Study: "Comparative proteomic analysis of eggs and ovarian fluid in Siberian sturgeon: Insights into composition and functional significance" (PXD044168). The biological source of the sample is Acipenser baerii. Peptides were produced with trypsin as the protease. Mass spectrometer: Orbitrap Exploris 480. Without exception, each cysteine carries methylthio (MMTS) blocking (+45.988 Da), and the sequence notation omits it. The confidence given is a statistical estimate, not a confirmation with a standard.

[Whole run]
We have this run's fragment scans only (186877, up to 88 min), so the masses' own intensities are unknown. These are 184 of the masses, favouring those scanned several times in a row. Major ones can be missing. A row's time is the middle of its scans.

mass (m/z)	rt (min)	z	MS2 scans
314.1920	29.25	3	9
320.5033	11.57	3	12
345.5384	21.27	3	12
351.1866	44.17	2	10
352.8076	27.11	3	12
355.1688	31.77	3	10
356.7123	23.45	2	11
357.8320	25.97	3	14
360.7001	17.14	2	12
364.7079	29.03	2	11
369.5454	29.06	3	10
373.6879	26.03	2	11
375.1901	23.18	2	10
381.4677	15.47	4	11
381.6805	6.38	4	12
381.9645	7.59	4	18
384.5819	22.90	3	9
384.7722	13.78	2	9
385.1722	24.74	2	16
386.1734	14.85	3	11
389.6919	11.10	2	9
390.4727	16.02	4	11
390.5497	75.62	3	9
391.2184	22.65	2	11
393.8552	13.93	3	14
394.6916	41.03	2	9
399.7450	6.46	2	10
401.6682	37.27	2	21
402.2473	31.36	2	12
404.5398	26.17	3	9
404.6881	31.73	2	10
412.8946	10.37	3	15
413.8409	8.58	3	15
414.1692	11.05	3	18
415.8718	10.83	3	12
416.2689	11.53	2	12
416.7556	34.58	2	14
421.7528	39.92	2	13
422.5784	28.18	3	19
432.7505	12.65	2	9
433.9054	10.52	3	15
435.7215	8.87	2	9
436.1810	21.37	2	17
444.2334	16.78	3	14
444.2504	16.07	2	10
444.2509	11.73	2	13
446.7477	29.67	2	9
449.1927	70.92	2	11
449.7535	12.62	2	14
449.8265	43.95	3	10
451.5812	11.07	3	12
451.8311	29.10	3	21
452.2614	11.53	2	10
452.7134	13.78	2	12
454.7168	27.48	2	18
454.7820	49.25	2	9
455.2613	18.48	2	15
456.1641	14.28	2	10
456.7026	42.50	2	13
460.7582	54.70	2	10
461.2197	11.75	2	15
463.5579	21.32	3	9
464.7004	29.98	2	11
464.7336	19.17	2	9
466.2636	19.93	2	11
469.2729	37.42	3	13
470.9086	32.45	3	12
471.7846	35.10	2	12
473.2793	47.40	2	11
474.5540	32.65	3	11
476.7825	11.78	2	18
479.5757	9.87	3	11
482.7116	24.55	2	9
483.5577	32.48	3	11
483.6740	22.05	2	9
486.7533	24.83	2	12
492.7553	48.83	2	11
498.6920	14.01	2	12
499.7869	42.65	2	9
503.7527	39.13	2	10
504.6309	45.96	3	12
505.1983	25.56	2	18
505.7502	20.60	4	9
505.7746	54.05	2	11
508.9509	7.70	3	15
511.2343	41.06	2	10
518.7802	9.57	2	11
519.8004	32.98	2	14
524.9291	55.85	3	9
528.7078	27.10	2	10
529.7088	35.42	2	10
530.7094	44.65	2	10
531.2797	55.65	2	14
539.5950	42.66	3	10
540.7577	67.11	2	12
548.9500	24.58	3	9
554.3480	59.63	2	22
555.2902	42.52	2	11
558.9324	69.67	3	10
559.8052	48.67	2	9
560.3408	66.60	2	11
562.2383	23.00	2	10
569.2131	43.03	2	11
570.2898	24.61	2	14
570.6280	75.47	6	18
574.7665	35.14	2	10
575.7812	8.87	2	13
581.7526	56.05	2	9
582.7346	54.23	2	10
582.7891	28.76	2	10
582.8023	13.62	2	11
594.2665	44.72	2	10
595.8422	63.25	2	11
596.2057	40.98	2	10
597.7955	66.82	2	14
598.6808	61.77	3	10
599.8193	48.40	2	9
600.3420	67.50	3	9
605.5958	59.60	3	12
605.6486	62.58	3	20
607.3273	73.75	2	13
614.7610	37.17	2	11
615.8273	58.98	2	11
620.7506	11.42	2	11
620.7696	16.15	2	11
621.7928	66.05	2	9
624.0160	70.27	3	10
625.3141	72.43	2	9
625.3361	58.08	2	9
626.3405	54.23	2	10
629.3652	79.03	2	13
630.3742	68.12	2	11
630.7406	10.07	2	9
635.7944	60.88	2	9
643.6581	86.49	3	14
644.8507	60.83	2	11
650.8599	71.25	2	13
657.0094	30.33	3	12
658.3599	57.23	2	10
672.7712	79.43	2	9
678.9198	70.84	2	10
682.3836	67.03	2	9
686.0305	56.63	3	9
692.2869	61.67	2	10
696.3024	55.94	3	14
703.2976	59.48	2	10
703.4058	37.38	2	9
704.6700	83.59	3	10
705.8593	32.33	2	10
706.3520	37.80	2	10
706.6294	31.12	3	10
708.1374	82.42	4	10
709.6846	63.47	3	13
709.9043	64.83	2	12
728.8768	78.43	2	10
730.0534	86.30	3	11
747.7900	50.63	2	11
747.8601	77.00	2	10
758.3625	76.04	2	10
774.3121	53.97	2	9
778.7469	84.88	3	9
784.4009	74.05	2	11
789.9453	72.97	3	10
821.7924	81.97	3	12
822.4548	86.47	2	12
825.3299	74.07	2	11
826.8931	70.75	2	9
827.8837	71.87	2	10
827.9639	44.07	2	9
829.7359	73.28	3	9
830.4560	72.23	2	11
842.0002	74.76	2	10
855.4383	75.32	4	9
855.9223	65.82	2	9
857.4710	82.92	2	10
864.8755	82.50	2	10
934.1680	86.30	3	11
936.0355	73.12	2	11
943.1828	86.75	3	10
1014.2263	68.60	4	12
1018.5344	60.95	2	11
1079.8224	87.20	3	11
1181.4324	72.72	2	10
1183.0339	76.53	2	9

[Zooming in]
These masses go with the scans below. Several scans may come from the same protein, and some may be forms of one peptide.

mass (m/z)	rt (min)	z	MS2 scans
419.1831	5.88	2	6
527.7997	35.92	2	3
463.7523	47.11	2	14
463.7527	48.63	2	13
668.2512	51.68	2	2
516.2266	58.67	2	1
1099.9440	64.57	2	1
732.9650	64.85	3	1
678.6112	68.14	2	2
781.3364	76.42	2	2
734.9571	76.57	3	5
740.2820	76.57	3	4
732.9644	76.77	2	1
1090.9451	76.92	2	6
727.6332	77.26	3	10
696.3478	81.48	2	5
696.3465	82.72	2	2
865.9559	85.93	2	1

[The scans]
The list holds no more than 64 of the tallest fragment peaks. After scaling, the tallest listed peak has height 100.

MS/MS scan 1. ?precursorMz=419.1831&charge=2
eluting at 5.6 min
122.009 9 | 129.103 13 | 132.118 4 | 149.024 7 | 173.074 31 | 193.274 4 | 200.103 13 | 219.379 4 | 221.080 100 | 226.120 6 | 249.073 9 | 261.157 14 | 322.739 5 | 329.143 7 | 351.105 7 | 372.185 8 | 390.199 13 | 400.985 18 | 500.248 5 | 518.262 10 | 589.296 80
ID: CVAQENK (0.98)
Source protein: Vitellogenin (E1AW13, Acipenser baerii)
Peak assignments: a2 at 221.080; y5 at 589.296; y2 at 261.157; int(AQ) at 200.103; y1-18 at 129.103; y3 at 390.199; y4 at 518.262; a1 at 122.009; b2 at 249.073; y3-18 at 372.185; y4-18 at 500.248

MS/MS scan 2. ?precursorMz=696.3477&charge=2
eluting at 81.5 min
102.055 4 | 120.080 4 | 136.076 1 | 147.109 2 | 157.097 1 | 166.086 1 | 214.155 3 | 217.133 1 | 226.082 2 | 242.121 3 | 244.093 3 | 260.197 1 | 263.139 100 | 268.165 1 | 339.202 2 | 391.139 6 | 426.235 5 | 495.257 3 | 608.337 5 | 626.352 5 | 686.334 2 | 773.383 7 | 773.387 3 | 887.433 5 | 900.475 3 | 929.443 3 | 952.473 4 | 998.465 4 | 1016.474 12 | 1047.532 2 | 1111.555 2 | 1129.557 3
ID: SPGLASIM(+15.99)NEIPF (0.99)
Source protein: Vitellogenin (E1AW13, Acipenser baerii)
Peak assignments: y2 at 263.139; b10 at 1016.474; b7-18 at 608.337; b9 at 887.433; b5 at 426.235; b7 at 626.352; b10-18 at 998.465; imm. F at 120.080; imm. E at 102.055; b10-64 at 952.473; int(NE) at 244.093; b11 at 1129.557; b8 at 773.387; b6-18 at 495.257; int(PGLA) at 339.202; b11-18 at 1111.555; int(NE-18) at 226.082; int(PGL) at 268.165; a2 at 157.097; y1 at 166.086

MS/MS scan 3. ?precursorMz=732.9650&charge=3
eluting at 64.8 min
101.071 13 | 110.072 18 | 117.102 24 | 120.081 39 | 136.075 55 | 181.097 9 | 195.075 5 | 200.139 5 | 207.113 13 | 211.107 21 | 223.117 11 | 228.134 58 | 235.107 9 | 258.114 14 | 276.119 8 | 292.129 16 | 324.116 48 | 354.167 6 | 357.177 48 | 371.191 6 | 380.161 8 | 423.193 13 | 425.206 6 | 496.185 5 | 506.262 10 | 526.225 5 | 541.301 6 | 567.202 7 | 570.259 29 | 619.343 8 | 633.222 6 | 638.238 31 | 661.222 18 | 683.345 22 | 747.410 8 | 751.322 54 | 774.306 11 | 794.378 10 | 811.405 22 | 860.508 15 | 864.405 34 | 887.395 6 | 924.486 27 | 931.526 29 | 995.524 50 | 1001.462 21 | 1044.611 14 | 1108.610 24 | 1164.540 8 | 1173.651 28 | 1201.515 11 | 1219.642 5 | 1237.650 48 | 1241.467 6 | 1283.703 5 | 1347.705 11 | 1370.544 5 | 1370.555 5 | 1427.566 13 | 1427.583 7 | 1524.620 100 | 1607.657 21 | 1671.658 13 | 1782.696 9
ID: FSYQM(+15.99)PGGCYHILAQDCR (0.99)
Source protein: Vitellogenin (E1AW13, Acipenser baerii)
Peak assignments: y13 at 1524.620; imm. Y at 136.075; y6 at 751.322; y2 at 324.116; imm. F at 120.081; y7 at 864.405; y5 at 638.238; y14-64 at 1607.657; y8 at 1001.462; int(PGGCYH) at 661.222; imm. H at 110.072; int(YQ) at 292.129; y12 at 1427.566; a2 at 207.113; imm. Q at 101.071; y14 at 1671.658; b2 at 235.107; y15-17 at 1782.696; b3-18 at 380.161; y4 at 567.202; y11 at 1370.544; b4 at 526.225
Likely also present: VQEIALQIFM(+15.99)EK/2 at m/z 732.89, with b2 at 228.134; b3 at 357.177; y3 at 423.193; b5 at 541.301; y4 at 570.259; y5 at 683.345; y6 at 811.405; y7 at 924.486; y8 at 995.524; y9 at 1108.610; y10 at 1237.650

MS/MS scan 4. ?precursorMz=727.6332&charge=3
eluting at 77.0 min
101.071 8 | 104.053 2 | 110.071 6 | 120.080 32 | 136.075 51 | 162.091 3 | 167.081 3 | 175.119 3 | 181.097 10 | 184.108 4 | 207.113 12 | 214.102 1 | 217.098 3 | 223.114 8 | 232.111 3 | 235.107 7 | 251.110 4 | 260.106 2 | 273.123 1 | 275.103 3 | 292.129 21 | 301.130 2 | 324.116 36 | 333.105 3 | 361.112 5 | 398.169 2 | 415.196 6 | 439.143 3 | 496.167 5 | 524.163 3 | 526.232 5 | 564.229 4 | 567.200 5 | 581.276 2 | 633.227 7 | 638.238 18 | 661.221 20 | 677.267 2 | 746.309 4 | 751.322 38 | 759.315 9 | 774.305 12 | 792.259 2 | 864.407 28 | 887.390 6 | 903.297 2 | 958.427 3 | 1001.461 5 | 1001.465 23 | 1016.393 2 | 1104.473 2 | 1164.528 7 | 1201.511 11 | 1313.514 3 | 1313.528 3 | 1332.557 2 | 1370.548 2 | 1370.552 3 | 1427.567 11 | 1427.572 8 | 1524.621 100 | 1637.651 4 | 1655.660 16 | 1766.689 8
Against scan 3, this peptide measures about 16.00 Da lighter. Shared peaks include that scan's y4, y5, y6, y7, y8, y11, y12 and y13. Shifted by that mass: scan 3's y14 to 1655.660.
ID: FSYQMPGGCYHILAQDCR (0.99)
Source protein: Vitellogenin (E1AW13, Acipenser baerii)
Peak assignments: y13 at 1524.621; imm. Y at 136.075; y6 at 751.322; y2 at 324.116; imm. F at 120.080; y7 at 864.407; y8 at 1001.465; int(YQ) at 292.129; int(PGGCYH) at 661.221; y5 at 638.238; y14 at 1655.660; a2 at 207.113; y12 at 1427.567; y15-17 at 1766.689; imm. Q at 101.071; y9 at 1164.528; b2 at 235.107; imm. H at 110.071; y4 at 567.200; b4 at 526.232; y14-18 at 1637.651; y10 at 1313.528; int(PGGCY) at 524.163; int(QM-28) at 232.111; y1 at 175.119; y3 at 439.143; b2-18 at 217.098; y11-17^2 at 677.267; y11 at 1370.548; imm. M at 104.053; int(QM) at 260.106; b3 at 398.169; int(YH) at 301.130

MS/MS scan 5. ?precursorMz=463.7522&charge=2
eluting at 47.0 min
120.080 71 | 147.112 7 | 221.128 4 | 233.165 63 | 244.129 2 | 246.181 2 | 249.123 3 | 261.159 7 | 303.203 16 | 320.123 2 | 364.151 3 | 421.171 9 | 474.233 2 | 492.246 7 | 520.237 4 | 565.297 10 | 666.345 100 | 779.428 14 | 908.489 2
ID: FITFDGVK (0.99)
Source protein: Vitellogenin (E1AW13, Acipenser baerii)
Peak assignments: y6 at 666.345; imm. F at 120.080; a2 at 233.165; y3 at 303.203; y7 at 779.428; y5 at 565.297; int(TFDG) at 421.171; b2 at 261.159; y1 at 147.112; int(TF-28) at 221.128; int(TF) at 249.123; int(TFD) at 364.151; int(FDG) at 320.123; y2 at 246.181

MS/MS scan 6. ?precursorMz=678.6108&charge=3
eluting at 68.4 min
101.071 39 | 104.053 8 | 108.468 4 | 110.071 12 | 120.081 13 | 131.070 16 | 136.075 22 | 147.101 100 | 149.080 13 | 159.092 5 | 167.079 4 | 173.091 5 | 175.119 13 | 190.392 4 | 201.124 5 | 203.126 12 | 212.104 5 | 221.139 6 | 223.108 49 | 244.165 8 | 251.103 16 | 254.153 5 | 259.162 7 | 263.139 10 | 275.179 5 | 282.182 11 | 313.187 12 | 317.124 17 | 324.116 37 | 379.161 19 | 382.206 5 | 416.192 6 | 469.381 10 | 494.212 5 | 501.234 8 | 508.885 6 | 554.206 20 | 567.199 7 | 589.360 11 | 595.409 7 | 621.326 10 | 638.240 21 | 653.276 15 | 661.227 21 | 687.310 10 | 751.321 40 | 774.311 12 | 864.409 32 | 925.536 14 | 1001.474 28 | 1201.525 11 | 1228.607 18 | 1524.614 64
Against scan 4, the neutral mass is about 147.07 Da lighter. Recurring here: scan 4's y1, y2, y4, y5, y6, y7, y8 and y13. Moved by the same mass: that scan's b3 to 251.103 (b2 here), b4 to 379.161 (b3 here).
ID: SYQMPGGCYHILAQDCR (0.99)
Source protein: Vitellogenin (E1AW13, Acipenser baerii)
Peak assignments: y13 at 1524.614; a2 at 223.108; y6 at 751.321; imm. Q at 101.071; y2 at 324.116; y7 at 864.409; y8 at 1001.474; imm. Y at 136.075; y5 at 638.240; int(PGGCYH) at 661.227; b3 at 379.161; b2 at 251.103; y1 at 175.119; int(LAQ) at 313.187; imm. H at 110.071; y8^2 at 501.234; imm. M at 104.053; y4 at 567.199; int(PGG) at 212.104

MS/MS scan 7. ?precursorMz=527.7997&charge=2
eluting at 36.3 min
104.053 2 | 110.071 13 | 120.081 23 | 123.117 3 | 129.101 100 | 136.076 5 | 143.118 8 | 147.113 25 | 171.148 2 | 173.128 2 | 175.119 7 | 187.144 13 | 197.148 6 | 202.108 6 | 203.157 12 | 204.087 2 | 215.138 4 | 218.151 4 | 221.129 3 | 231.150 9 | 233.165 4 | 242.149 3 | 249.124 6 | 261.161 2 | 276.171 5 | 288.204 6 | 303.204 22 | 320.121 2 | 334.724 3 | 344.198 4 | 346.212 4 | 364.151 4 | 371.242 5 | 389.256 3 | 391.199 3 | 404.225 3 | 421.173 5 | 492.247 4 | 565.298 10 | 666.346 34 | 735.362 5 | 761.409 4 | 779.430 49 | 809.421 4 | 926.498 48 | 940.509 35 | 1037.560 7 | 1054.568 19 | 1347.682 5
Relative to scan 5, the neutral mass is about 128.10 Da heavier. The peaks in common include scan 5's y1, y3, y5, y6 and y7. Shifted by that mass: scan 5's b2 to 389.256 (b3 here).
ID: KFITFDGVK (0.99)
Source protein: Vitellogenin (E1AW13, Acipenser baerii)
Peak assignments: y1-18 at 129.101; y7 at 779.430; y8 at 926.498; y6 at 666.346; y1 at 147.113; imm. F at 120.081; y3 at 303.204; int(IT-28) at 187.144; y5 at 565.298; int(TF) at 249.124; b2 at 276.171; b3-18 at 371.242; int(TFDG) at 421.173; int(IT) at 215.138; b7 at 809.421; int(FI-28) at 233.165; int(TFD) at 364.151; b3 at 389.256; int(TF-28) at 221.129; int(FI) at 261.161

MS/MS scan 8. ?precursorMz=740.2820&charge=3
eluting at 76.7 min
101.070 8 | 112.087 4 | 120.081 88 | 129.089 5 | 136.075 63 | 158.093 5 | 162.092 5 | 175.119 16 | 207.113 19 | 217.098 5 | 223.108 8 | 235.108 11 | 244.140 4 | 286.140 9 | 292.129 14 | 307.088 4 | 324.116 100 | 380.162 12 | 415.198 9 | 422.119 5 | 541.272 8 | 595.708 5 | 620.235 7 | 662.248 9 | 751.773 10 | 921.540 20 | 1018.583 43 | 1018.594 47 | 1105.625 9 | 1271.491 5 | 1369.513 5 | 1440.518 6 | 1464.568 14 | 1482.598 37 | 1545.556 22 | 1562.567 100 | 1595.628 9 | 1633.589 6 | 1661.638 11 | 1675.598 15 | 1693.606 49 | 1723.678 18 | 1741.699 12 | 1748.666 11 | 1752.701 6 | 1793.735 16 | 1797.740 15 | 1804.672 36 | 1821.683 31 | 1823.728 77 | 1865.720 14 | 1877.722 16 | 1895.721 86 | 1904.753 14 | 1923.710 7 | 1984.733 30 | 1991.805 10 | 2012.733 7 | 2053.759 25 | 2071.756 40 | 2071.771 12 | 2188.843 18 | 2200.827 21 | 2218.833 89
ID: FSYQMPGGCYHILAQDCR, carrying a calcium ion in place of two protons (+37.947 Da) at an undetermined site (0.40)
Source protein: Vitellogenin (E1AW13, Acipenser baerii), if the peptide is right
Peak assignments: y2 at 324.116; y13 at 1562.567; precursor at 2218.833; imm. F at 120.081; b16 at 1895.721; imm. Y at 136.075; y14 at 1693.606; y17 at 2071.756; y16 at 1984.733; y17-18 at 2053.759; a2 at 207.113; y1 at 175.119; b16-18 at 1877.722; y14-18 at 1675.598; int(YQ) at 292.129; b3-18 at 380.162; b2 at 235.108; y16^3 at 662.248; imm. Q at 101.070; y1-17 at 158.093; b2-18 at 217.098; y2-17 at 307.088; imm. R-17 at 112.087

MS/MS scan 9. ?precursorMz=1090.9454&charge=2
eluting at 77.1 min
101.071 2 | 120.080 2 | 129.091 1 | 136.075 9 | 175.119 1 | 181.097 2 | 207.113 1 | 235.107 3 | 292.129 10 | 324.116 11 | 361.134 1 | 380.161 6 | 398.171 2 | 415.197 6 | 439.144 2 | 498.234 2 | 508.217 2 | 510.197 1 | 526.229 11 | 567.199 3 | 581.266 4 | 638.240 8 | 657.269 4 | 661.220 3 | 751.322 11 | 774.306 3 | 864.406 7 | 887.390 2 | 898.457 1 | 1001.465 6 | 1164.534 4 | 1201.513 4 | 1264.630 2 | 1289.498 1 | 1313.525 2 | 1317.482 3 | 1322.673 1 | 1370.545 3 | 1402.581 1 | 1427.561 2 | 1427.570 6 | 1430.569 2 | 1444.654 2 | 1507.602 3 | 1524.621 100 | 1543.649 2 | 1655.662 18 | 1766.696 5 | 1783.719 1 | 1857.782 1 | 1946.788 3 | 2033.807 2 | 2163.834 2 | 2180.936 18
The same neutral mass as scan 4, in a different charge state and at about the same time. Shared peaks include that scan's y7, y8, y9, y10, y11, y12, y13 and y14.
ID: FSYQMPGGCYHILAQDCR (0.99)
Source protein: Vitellogenin (E1AW13, Acipenser baerii)
Peak assignments: y13 at 1524.621; y14 at 1655.662; b4 at 526.229; y2 at 324.116; y6 at 751.322; int(YQ) at 292.129; imm. Y at 136.075; y5 at 638.240; y7 at 864.406; y12 at 1427.570; y8 at 1001.465; b3-18 at 380.161; y15-17 at 1766.696; b5 at 657.269; y9 at 1164.534; y16 at 1946.788; b11 at 1317.482; y11 at 1370.545; y13-17 at 1507.602; y4 at 567.199; b2 at 235.107; int(PGGCYH) at 661.220; imm. Q at 101.071; b12 at 1430.569; y10 at 1313.525; b3 at 398.171; b13 at 1543.649; y17 at 2033.807; imm. F at 120.080; y3 at 439.144; b4-18 at 508.217; a4 at 498.234; int(SYQM) at 510.197; a2 at 207.113; y1 at 175.119; a12 at 1402.581; y15 at 1783.719; b16 at 1857.782

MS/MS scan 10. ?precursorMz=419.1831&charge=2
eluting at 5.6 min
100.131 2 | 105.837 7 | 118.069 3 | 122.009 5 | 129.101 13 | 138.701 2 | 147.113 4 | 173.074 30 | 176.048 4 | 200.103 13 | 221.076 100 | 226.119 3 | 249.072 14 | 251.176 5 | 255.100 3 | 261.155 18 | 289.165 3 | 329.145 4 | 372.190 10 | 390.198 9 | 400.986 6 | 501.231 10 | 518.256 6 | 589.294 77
The same precursor as scan 1 and at about the same time. Recurring here: that scan's b2, y2, y3, y4 and y5.
ID: CVAQENK (0.99)
Source protein: Vitellogenin (E1AW13, Acipenser baerii)
Peak assignments: a2 at 221.076; y5 at 589.294; y2 at 261.155; b2 at 249.072; y1-18 at 129.101; int(AQ) at 200.103; y4-17 at 501.231; y3-18 at 372.190; y3 at 390.198; y4 at 518.256; a1 at 122.009; y1 at 147.113; int(AQE) at 329.145

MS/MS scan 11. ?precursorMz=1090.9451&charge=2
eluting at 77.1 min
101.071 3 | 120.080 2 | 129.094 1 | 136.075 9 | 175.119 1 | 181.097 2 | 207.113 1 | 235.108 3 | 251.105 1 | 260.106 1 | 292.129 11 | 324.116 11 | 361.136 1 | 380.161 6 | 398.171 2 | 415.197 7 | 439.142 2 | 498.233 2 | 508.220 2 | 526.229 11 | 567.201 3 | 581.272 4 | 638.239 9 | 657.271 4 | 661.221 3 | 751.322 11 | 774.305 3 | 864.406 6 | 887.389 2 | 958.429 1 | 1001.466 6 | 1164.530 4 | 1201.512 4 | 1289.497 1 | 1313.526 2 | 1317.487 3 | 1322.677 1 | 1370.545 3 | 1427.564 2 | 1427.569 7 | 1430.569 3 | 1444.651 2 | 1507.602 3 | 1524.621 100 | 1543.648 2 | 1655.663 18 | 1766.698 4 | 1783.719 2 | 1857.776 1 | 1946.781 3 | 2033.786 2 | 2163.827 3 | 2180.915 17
Same precursor as scan 9 and at about the same time. Shared peaks include that scan's y9, y10, y11, y12, y13, y14, y15 and y16.
ID: FSYQMPGGCYHILAQDCR (0.99)
Source protein: Vitellogenin (E1AW13, Acipenser baerii)
Peak assignments: y13 at 1524.621; y14 at 1655.663; y2 at 324.116; y6 at 751.322; b4 at 526.229; int(YQ) at 292.129; imm. Y at 136.075; y5 at 638.239; y12 at 1427.569; y7 at 864.406; y8 at 1001.466; b3-18 at 380.161; b5 at 657.271; y15-17 at 1766.698; y9 at 1164.530; y16 at 1946.781; y4 at 567.201; b11 at 1317.487; b2 at 235.108; int(PGGCYH) at 661.221; y11 at 1370.545; y13-17 at 1507.602; imm. Q at 101.071; b12 at 1430.569; b3 at 398.171; y15 at 1783.719; y10 at 1313.526; b13 at 1543.648; imm. F at 120.080; b4-18 at 508.220; y3 at 439.142; a4 at 498.233; a2 at 207.113; b16 at 1857.776; int(QM) at 260.106; a11 at 1289.497; y1 at 175.119

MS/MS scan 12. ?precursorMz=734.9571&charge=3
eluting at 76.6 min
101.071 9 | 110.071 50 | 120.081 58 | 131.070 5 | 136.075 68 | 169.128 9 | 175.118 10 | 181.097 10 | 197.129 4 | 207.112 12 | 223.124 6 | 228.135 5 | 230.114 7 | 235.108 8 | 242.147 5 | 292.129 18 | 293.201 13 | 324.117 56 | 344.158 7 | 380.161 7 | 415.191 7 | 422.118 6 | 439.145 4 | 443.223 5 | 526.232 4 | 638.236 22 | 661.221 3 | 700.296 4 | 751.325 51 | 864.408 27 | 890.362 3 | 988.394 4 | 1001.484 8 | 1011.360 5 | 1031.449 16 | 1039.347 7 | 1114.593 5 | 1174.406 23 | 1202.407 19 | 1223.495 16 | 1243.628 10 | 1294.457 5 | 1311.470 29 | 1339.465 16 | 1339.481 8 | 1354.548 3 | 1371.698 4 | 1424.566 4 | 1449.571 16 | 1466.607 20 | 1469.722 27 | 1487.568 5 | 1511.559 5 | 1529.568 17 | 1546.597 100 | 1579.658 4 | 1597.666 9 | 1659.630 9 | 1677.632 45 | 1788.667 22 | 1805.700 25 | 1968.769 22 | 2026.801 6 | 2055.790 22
ID: unidentified

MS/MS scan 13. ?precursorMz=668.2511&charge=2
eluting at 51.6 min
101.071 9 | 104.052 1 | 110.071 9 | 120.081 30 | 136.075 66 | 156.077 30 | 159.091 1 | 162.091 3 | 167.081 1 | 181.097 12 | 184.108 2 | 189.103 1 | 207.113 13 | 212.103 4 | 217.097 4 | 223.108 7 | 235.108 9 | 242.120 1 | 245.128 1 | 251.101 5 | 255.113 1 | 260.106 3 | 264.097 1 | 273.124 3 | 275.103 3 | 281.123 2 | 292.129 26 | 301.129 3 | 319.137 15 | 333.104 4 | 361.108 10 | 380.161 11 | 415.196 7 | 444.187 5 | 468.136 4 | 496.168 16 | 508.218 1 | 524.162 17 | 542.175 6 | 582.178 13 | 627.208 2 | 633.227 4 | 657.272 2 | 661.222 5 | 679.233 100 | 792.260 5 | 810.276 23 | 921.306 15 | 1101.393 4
Compared with scan 11, the neutral mass is about 845.39 Da lighter. The peaks in common include that scan's b2 and b5. Shifted by that mass: scan 11's y8 to 156.077 (y1 here), y9 to 319.137 (y2 here), y10 to 468.136 (y3 here), y12 to 582.178 (y5 here), y13 to 679.233 (y6 here).
ID: FSYQMPGGCYH (0.99)
Source protein: Vitellogenin (E1AW13, Acipenser baerii)
Peak assignments: y6 at 679.233; imm. Y at 136.075; imm. F at 120.081; y1 at 156.077; int(YQ) at 292.129; y7 at 810.276; int(PGGCY) at 524.162; y2 at 319.137; y8-17 at 921.306; a2 at 207.113; y5 at 582.178; b3-18 at 380.161; b2 at 235.108; imm. Q at 101.071; imm. H at 110.071; int(SY-28) at 223.108; int(SY) at 251.101; y9 at 1101.393; b2-18 at 217.097; int(PGG) at 212.103; y3 at 468.136; int(QM) at 260.106; y2-18 at 301.129; b5 at 657.272; b4-18 at 508.218; imm. M at 104.052

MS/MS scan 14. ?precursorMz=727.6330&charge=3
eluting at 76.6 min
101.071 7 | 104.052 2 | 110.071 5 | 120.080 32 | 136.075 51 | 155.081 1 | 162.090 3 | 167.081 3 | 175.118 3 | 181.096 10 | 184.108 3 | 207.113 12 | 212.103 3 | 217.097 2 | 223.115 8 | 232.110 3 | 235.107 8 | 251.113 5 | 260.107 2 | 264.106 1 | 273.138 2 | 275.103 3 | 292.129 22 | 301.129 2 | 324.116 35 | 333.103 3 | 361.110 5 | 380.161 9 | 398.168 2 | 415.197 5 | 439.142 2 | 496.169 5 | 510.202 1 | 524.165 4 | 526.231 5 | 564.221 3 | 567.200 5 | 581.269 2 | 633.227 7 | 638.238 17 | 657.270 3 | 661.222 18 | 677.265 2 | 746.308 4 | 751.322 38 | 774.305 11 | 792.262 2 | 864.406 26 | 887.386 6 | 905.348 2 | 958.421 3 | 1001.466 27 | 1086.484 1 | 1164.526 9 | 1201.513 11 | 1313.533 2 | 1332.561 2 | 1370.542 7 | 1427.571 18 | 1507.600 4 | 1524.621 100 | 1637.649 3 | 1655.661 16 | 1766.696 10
Same precursor as scan 4 and at about the same time. The peaks in common include scan 4's y7, y8, y9, y10, y11, y12, y13 and y14.
ID: FSYQMPGGCYHILAQDCR (0.99)
Source protein: Vitellogenin (E1AW13, Acipenser baerii)
Peak assignments: y13 at 1524.621; imm. Y at 136.075; y6 at 751.322; y2 at 324.116; imm. F at 120.080; y8 at 1001.466; y7 at 864.406; int(YQ) at 292.129; int(PGGCYH) at 661.222; y12 at 1427.571; y5 at 638.238; y14 at 1655.661; a2 at 207.113; y15-17 at 1766.696; y9 at 1164.526; b3-18 at 380.161; b2 at 235.107; imm. Q at 101.071; y11 at 1370.542; b4 at 526.231; imm. H at 110.071; y4 at 567.200; int(PGGCY) at 524.165; y13-17 at 1507.600; int(PGG) at 212.103; y14-18 at 1637.649; int(QM-28) at 232.110; y1 at 175.118; b5 at 657.270; b2-18 at 217.097; y3 at 439.142; y11-17^2 at 677.265; y10 at 1313.533; imm. M at 104.052; int(QM) at 260.107; b3 at 398.168; int(YH) at 301.129; int(SYQM) at 510.202; int(PG) at 155.081

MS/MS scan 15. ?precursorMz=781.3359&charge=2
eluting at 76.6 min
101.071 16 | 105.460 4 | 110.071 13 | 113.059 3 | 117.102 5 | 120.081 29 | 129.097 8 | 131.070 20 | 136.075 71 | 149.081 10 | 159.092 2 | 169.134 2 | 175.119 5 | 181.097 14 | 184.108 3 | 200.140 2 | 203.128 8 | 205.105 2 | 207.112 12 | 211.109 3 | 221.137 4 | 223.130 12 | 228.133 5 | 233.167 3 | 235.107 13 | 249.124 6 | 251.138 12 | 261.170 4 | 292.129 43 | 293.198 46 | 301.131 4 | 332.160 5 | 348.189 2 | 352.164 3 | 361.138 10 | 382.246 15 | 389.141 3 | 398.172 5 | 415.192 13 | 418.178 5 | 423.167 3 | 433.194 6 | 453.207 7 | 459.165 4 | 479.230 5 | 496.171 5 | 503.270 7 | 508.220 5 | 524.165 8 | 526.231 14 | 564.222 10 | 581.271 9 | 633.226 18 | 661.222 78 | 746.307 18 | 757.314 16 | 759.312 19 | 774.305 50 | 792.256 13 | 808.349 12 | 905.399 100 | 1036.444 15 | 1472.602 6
Against scan 13, this peptide measures about 226.17 Da heavier. Recurring here: that scan's b2. Moved by the same mass: scan 13's y1 to 382.246 (y3 here), y5 to 808.349 (y7 here), y6 to 905.399 (y8 here), y7 to 1036.444 (y9 here).
ID: FSYQMPGGCYHIL (0.99)
Source protein: Vitellogenin (E1AW13, Acipenser baerii)
Peak assignments: y8 at 905.399; int(PGGCYH) at 661.222; imm. Y at 136.075; imm. F at 120.081; imm. Q at 101.071; y3 at 382.246; y9 at 1036.444; b4 at 526.231; b2 at 235.107; imm. H at 110.071; y7 at 808.349; a2 at 207.112; int(PGGCY) at 524.165; y8^2 at 453.207; b3 at 398.172; b4-18 at 508.220; int(YQM) at 423.167

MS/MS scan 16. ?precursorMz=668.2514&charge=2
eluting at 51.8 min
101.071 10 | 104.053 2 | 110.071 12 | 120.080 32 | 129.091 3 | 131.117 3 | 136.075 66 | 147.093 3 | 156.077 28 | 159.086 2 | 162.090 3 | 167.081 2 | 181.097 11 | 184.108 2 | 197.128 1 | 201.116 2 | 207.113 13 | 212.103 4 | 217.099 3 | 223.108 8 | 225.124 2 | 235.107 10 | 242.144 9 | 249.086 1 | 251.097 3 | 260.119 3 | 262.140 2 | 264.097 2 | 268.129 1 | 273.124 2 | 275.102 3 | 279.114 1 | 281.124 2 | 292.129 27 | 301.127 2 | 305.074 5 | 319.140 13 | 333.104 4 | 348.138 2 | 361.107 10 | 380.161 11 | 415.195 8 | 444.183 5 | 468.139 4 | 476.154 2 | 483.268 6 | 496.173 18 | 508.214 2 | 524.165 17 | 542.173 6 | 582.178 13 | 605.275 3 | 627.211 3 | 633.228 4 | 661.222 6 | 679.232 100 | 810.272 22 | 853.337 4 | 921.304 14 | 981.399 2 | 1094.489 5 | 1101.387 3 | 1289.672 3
Same precursor as scan 13 and at about the same time. Recurring here: scan 13's b2, y1, y2, y3, y5, y6, y7 and y9.
ID: FSYQMPGGCYH (0.99)
Source protein: Vitellogenin (E1AW13, Acipenser baerii)
Peak assignments: y6 at 679.232; imm. Y at 136.075; imm. F at 120.080; y1 at 156.077; int(YQ) at 292.129; y7 at 810.272; int(PGGCY) at 524.165; y8-17 at 921.304; a2 at 207.113; y5 at 582.178; y2 at 319.140; imm. H at 110.071; b3-18 at 380.161; imm. Q at 101.071; b2 at 235.107; int(PGG) at 212.103; y3 at 468.139; b2-18 at 217.099; y9 at 1101.387; imm. M at 104.053; y2-18 at 301.127; b4-18 at 508.214

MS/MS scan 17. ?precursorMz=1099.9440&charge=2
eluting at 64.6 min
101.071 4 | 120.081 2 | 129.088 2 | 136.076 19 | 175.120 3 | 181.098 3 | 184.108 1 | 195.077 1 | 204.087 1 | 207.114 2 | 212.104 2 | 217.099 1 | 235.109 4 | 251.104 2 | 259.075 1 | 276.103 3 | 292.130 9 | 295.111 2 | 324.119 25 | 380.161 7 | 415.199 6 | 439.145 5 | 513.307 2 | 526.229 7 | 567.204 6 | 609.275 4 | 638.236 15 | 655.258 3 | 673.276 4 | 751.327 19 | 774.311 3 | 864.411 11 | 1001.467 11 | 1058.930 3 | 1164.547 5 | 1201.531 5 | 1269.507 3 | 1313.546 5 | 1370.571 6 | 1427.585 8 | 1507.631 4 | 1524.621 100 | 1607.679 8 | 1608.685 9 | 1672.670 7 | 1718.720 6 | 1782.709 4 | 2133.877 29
ID: FSYQM(+15.99)PGGCYHILAQDCR at M+2 (0.99)
Source protein: Vitellogenin (E1AW13, Acipenser baerii)
Peak assignments: y13 at 1524.621; y2 at 324.119; y6 at 751.327; imm. Y at 136.076; y5 at 638.236; y7 at 864.411; y8 at 1001.467; int(YQ) at 292.130; y12 at 1427.585; b3-18 at 380.161; b4 at 526.229; y4 at 567.204; y11 at 1370.571; y10 at 1313.546; y9 at 1164.547; y3 at 439.145; imm. Q at 101.071; y15-17 at 1782.709; b5-64 at 609.275; y13-17 at 1507.631; b5 at 673.276; b2 at 235.109; int(QM(+15.99)) at 276.103; b5-18 at 655.258; y1 at 175.120; imm. F at 120.081; a2 at 207.114; int(PGG) at 212.104; int(SY) at 251.104; b2-18 at 217.099

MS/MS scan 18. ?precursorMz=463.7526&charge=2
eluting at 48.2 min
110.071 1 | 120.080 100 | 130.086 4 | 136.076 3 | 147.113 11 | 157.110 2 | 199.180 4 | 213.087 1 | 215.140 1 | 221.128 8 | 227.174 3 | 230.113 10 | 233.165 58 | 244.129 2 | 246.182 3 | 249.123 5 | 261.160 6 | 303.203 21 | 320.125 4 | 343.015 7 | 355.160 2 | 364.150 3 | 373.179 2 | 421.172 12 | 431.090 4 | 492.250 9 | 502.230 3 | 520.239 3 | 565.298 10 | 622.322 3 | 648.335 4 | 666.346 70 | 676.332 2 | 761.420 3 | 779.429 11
Same precursor as scan 5. Shared peaks include scan 5's b2, y1, y2, y3, y5, y6 and y7.
ID: FITFDGVK (0.99)
Source protein: Vitellogenin (E1AW13, Acipenser baerii)
Peak assignments: imm. F at 120.080; y6 at 666.346; a2 at 233.165; y3 at 303.203; int(TFDG) at 421.172; y7 at 779.429; y1 at 147.113; y5 at 565.298; int(TF-28) at 221.128; b2 at 261.160; int(TF) at 249.123; y1-17 at 130.086; y6-18 at 648.335; int(FDG) at 320.125; int(TFD) at 364.150; y2 at 246.182; y7-18 at 761.420; int(IT) at 215.140

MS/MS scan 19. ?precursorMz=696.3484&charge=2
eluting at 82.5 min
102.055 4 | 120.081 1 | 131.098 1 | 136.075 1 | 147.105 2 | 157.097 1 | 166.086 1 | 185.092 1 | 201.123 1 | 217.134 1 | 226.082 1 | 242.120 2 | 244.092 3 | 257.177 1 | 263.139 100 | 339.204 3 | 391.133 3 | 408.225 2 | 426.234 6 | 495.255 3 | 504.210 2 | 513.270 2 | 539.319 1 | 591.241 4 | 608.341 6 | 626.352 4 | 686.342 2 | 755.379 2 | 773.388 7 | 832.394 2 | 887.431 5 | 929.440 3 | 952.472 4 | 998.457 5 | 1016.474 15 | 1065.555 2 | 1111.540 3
Same precursor as scan 2. Shared peaks include that scan's b5, b7, b8, b9, b10, y1 and y2.
ID: SPGLASIM(+15.99)NEIPF (0.99)
Source protein: Vitellogenin (E1AW13, Acipenser baerii)
Peak assignments: y2 at 263.139; b10 at 1016.474; b8 at 773.388; b7-18 at 608.341; b5 at 426.234; b9 at 887.431; b10-18 at 998.457; b7 at 626.352; imm. E at 102.055; b10-64 at 952.472; int(NE) at 244.092; b11-18 at 1111.540; int(PGLA) at 339.204; b6-18 at 495.255; int(IM(+15.99)NE) at 504.210; b8-18 at 755.379; b5-18 at 408.225; b6 at 513.270; b11-64 at 1065.555; y1 at 166.086; int(SI) at 201.123; imm. F at 120.081; int(NE-18) at 226.082; a2 at 157.097; int(PGLASI) at 539.319; b2 at 185.092

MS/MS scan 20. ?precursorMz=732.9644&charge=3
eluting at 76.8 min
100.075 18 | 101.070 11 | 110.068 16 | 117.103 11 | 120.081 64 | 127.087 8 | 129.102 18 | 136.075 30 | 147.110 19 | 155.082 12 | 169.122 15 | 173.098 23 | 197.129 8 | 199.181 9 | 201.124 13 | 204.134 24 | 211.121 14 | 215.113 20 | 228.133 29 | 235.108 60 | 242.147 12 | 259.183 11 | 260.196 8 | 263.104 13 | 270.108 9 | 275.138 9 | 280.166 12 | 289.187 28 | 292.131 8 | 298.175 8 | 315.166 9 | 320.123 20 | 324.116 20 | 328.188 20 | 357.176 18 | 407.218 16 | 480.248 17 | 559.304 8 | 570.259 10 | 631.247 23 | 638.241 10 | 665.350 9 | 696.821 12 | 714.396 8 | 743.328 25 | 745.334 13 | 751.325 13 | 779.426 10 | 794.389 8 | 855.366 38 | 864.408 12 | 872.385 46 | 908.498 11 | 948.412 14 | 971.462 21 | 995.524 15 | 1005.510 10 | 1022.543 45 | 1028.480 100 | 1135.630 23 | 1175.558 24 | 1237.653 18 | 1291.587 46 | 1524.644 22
Same precursor as scan 3, but 12 min later. Recurring here: scan 3's b2, y2, y5, y6 and y7.
ID: FSYQM(+15.99)PGGCYHILAQDCR (0.90)
Source protein: Vitellogenin (E1AW13, Acipenser baerii)
Peak assignments: imm. F at 120.081; b2 at 235.108; imm. Y at 136.075; y2 at 324.116; y6 at 751.325; y7 at 864.408; imm. Q at 101.070; y5 at 638.241

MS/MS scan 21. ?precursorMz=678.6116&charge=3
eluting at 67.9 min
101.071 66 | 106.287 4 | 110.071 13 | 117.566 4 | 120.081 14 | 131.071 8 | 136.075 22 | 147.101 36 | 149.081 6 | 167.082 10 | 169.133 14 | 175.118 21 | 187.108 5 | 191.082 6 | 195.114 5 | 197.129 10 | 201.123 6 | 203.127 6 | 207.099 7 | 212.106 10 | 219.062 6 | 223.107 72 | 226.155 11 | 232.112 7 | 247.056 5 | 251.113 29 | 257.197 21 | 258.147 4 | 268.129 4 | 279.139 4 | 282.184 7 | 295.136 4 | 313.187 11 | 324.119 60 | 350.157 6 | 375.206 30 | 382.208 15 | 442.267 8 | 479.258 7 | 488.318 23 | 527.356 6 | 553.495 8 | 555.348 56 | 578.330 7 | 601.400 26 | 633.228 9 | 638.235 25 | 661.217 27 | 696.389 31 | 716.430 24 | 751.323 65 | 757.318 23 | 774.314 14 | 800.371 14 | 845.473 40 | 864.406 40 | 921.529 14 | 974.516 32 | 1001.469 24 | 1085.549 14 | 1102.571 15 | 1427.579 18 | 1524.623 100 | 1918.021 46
Same precursor as scan 6. Recurring here: scan 6's y1, y2, y5, y6, y7, y8 and y13.
ID: SYQMPGGCYHILAQDCR (0.99)
Source protein: Vitellogenin (E1AW13, Acipenser baerii)
Peak assignments: y13 at 1524.623; a2 at 223.107; imm. Q at 101.071; y6 at 751.323; y2 at 324.119; y7 at 864.406; y5 at 638.235; y8 at 1001.469; imm. Y at 136.075; y1 at 175.118; y12 at 1427.579; imm. H at 110.071; int(LAQ) at 313.187

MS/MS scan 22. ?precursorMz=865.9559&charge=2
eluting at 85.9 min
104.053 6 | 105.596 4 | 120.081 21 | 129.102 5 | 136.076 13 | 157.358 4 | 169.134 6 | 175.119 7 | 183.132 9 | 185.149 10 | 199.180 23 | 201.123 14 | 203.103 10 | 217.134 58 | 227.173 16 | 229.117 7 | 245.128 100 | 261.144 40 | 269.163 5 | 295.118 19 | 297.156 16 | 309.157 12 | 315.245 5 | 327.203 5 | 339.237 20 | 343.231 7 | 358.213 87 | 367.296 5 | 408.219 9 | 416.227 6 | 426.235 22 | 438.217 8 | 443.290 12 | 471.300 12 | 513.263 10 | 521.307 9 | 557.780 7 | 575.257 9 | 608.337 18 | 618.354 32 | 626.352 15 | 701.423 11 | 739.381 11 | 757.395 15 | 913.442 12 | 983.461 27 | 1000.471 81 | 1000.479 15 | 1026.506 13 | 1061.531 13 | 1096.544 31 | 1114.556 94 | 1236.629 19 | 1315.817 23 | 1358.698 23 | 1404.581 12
Against scan 19, this peptide measures about 339.22 Da heavier. Shared peaks include that scan's b5, b6 and b7.
ID: SPGLASIMNEIPFLIE (0.99)
Source protein: Vitellogenin (E1AW13, Acipenser baerii)
Peak assignments: int(IPF) at 358.213; y2 at 261.144; y5 at 618.354; b11-17 at 1096.544; b10-17 at 983.461; y12-18 at 1358.698; b5 at 426.235; imm. F at 120.081; b7-18 at 608.337; b10 at 1000.479; b8 at 757.395; b7 at 626.352; int(IPFL) at 471.300; b8-18 at 739.381; b6 at 513.263; b5-18 at 408.219; y4 at 521.307; imm. M at 104.053

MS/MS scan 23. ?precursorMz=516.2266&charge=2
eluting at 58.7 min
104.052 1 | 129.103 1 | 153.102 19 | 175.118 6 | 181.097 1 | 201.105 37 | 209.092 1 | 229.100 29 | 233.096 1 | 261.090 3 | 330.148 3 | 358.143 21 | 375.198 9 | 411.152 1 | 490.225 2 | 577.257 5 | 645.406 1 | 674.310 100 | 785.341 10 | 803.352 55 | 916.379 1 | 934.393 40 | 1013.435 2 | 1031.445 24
ID: PMEPSDAER (0.99)
Source protein: Vitellogenin (E1AW13, Acipenser baerii)
Peak assignments: y6 at 674.310; y7 at 803.352; y8 at 934.393; a2 at 201.105; b2 at 229.100; precursor at 1031.445; b3 at 358.143; y7-18 at 785.341; y3 at 375.198; y1 at 175.118; y5 at 577.257; int(ME) at 261.090; a3 at 330.148; y4 at 490.225; y8-18 at 916.379; int(ME-28) at 233.096; imm. M at 104.052

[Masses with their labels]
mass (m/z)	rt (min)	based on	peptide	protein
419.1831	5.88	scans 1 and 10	CVAQENK	Vitellogenin (E1AW13)
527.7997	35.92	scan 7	KFITFDGVK	Vitellogenin (E1AW13)
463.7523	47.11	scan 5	FITFDGVK	Vitellogenin (E1AW13)
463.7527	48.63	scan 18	FITFDGVK	Vitellogenin (E1AW13)
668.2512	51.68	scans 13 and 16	FSYQMPGGCYH	Vitellogenin (E1AW13)
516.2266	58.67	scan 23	PMEPSDAER	Vitellogenin (E1AW13)
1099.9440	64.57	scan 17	FSYQM(+15.99)PGGCYHILAQDCR at M+2	Vitellogenin (E1AW13)
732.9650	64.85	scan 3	FSYQM(+15.99)PGGCYHILAQDCR	Vitellogenin (E1AW13)
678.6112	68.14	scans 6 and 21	SYQMPGGCYHILAQDCR	Vitellogenin (E1AW13)
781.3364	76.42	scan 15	FSYQMPGGCYHIL	Vitellogenin (E1AW13)
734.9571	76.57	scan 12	unknown	-
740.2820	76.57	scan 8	FSYQMPGGCYHILAQDCR with a calcium ion in place of two protons (+37.947 Da); the site is not settled (only a guess)	Vitellogenin (E1AW13), if the peptide is right
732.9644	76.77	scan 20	FSYQM(+15.99)PGGCYHILAQDCR	Vitellogenin (E1AW13)
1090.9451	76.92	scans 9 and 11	FSYQMPGGCYHILAQDCR	Vitellogenin (E1AW13)
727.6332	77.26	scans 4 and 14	FSYQMPGGCYHILAQDCR	Vitellogenin (E1AW13)
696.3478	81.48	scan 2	SPGLASIM(+15.99)NEIPF	Vitellogenin (E1AW13)
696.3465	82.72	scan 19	SPGLASIM(+15.99)NEIPF	Vitellogenin (E1AW13)
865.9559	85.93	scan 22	SPGLASIMNEIPFLIE	Vitellogenin (E1AW13)

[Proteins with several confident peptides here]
- Scans 1, 2, 3, 4, 5, 6, 7, 9, 10, 11, 13, 14, 15, 16, 17, 18, 19, 20, 21, 22 and 23: 10 peptides of Vitellogenin (E1AW13, Acipenser baerii). These scans cover residues 1452-1460, 1462-1477 and 1484-1516 of its 1669 residues. Scan 8 may belong here too.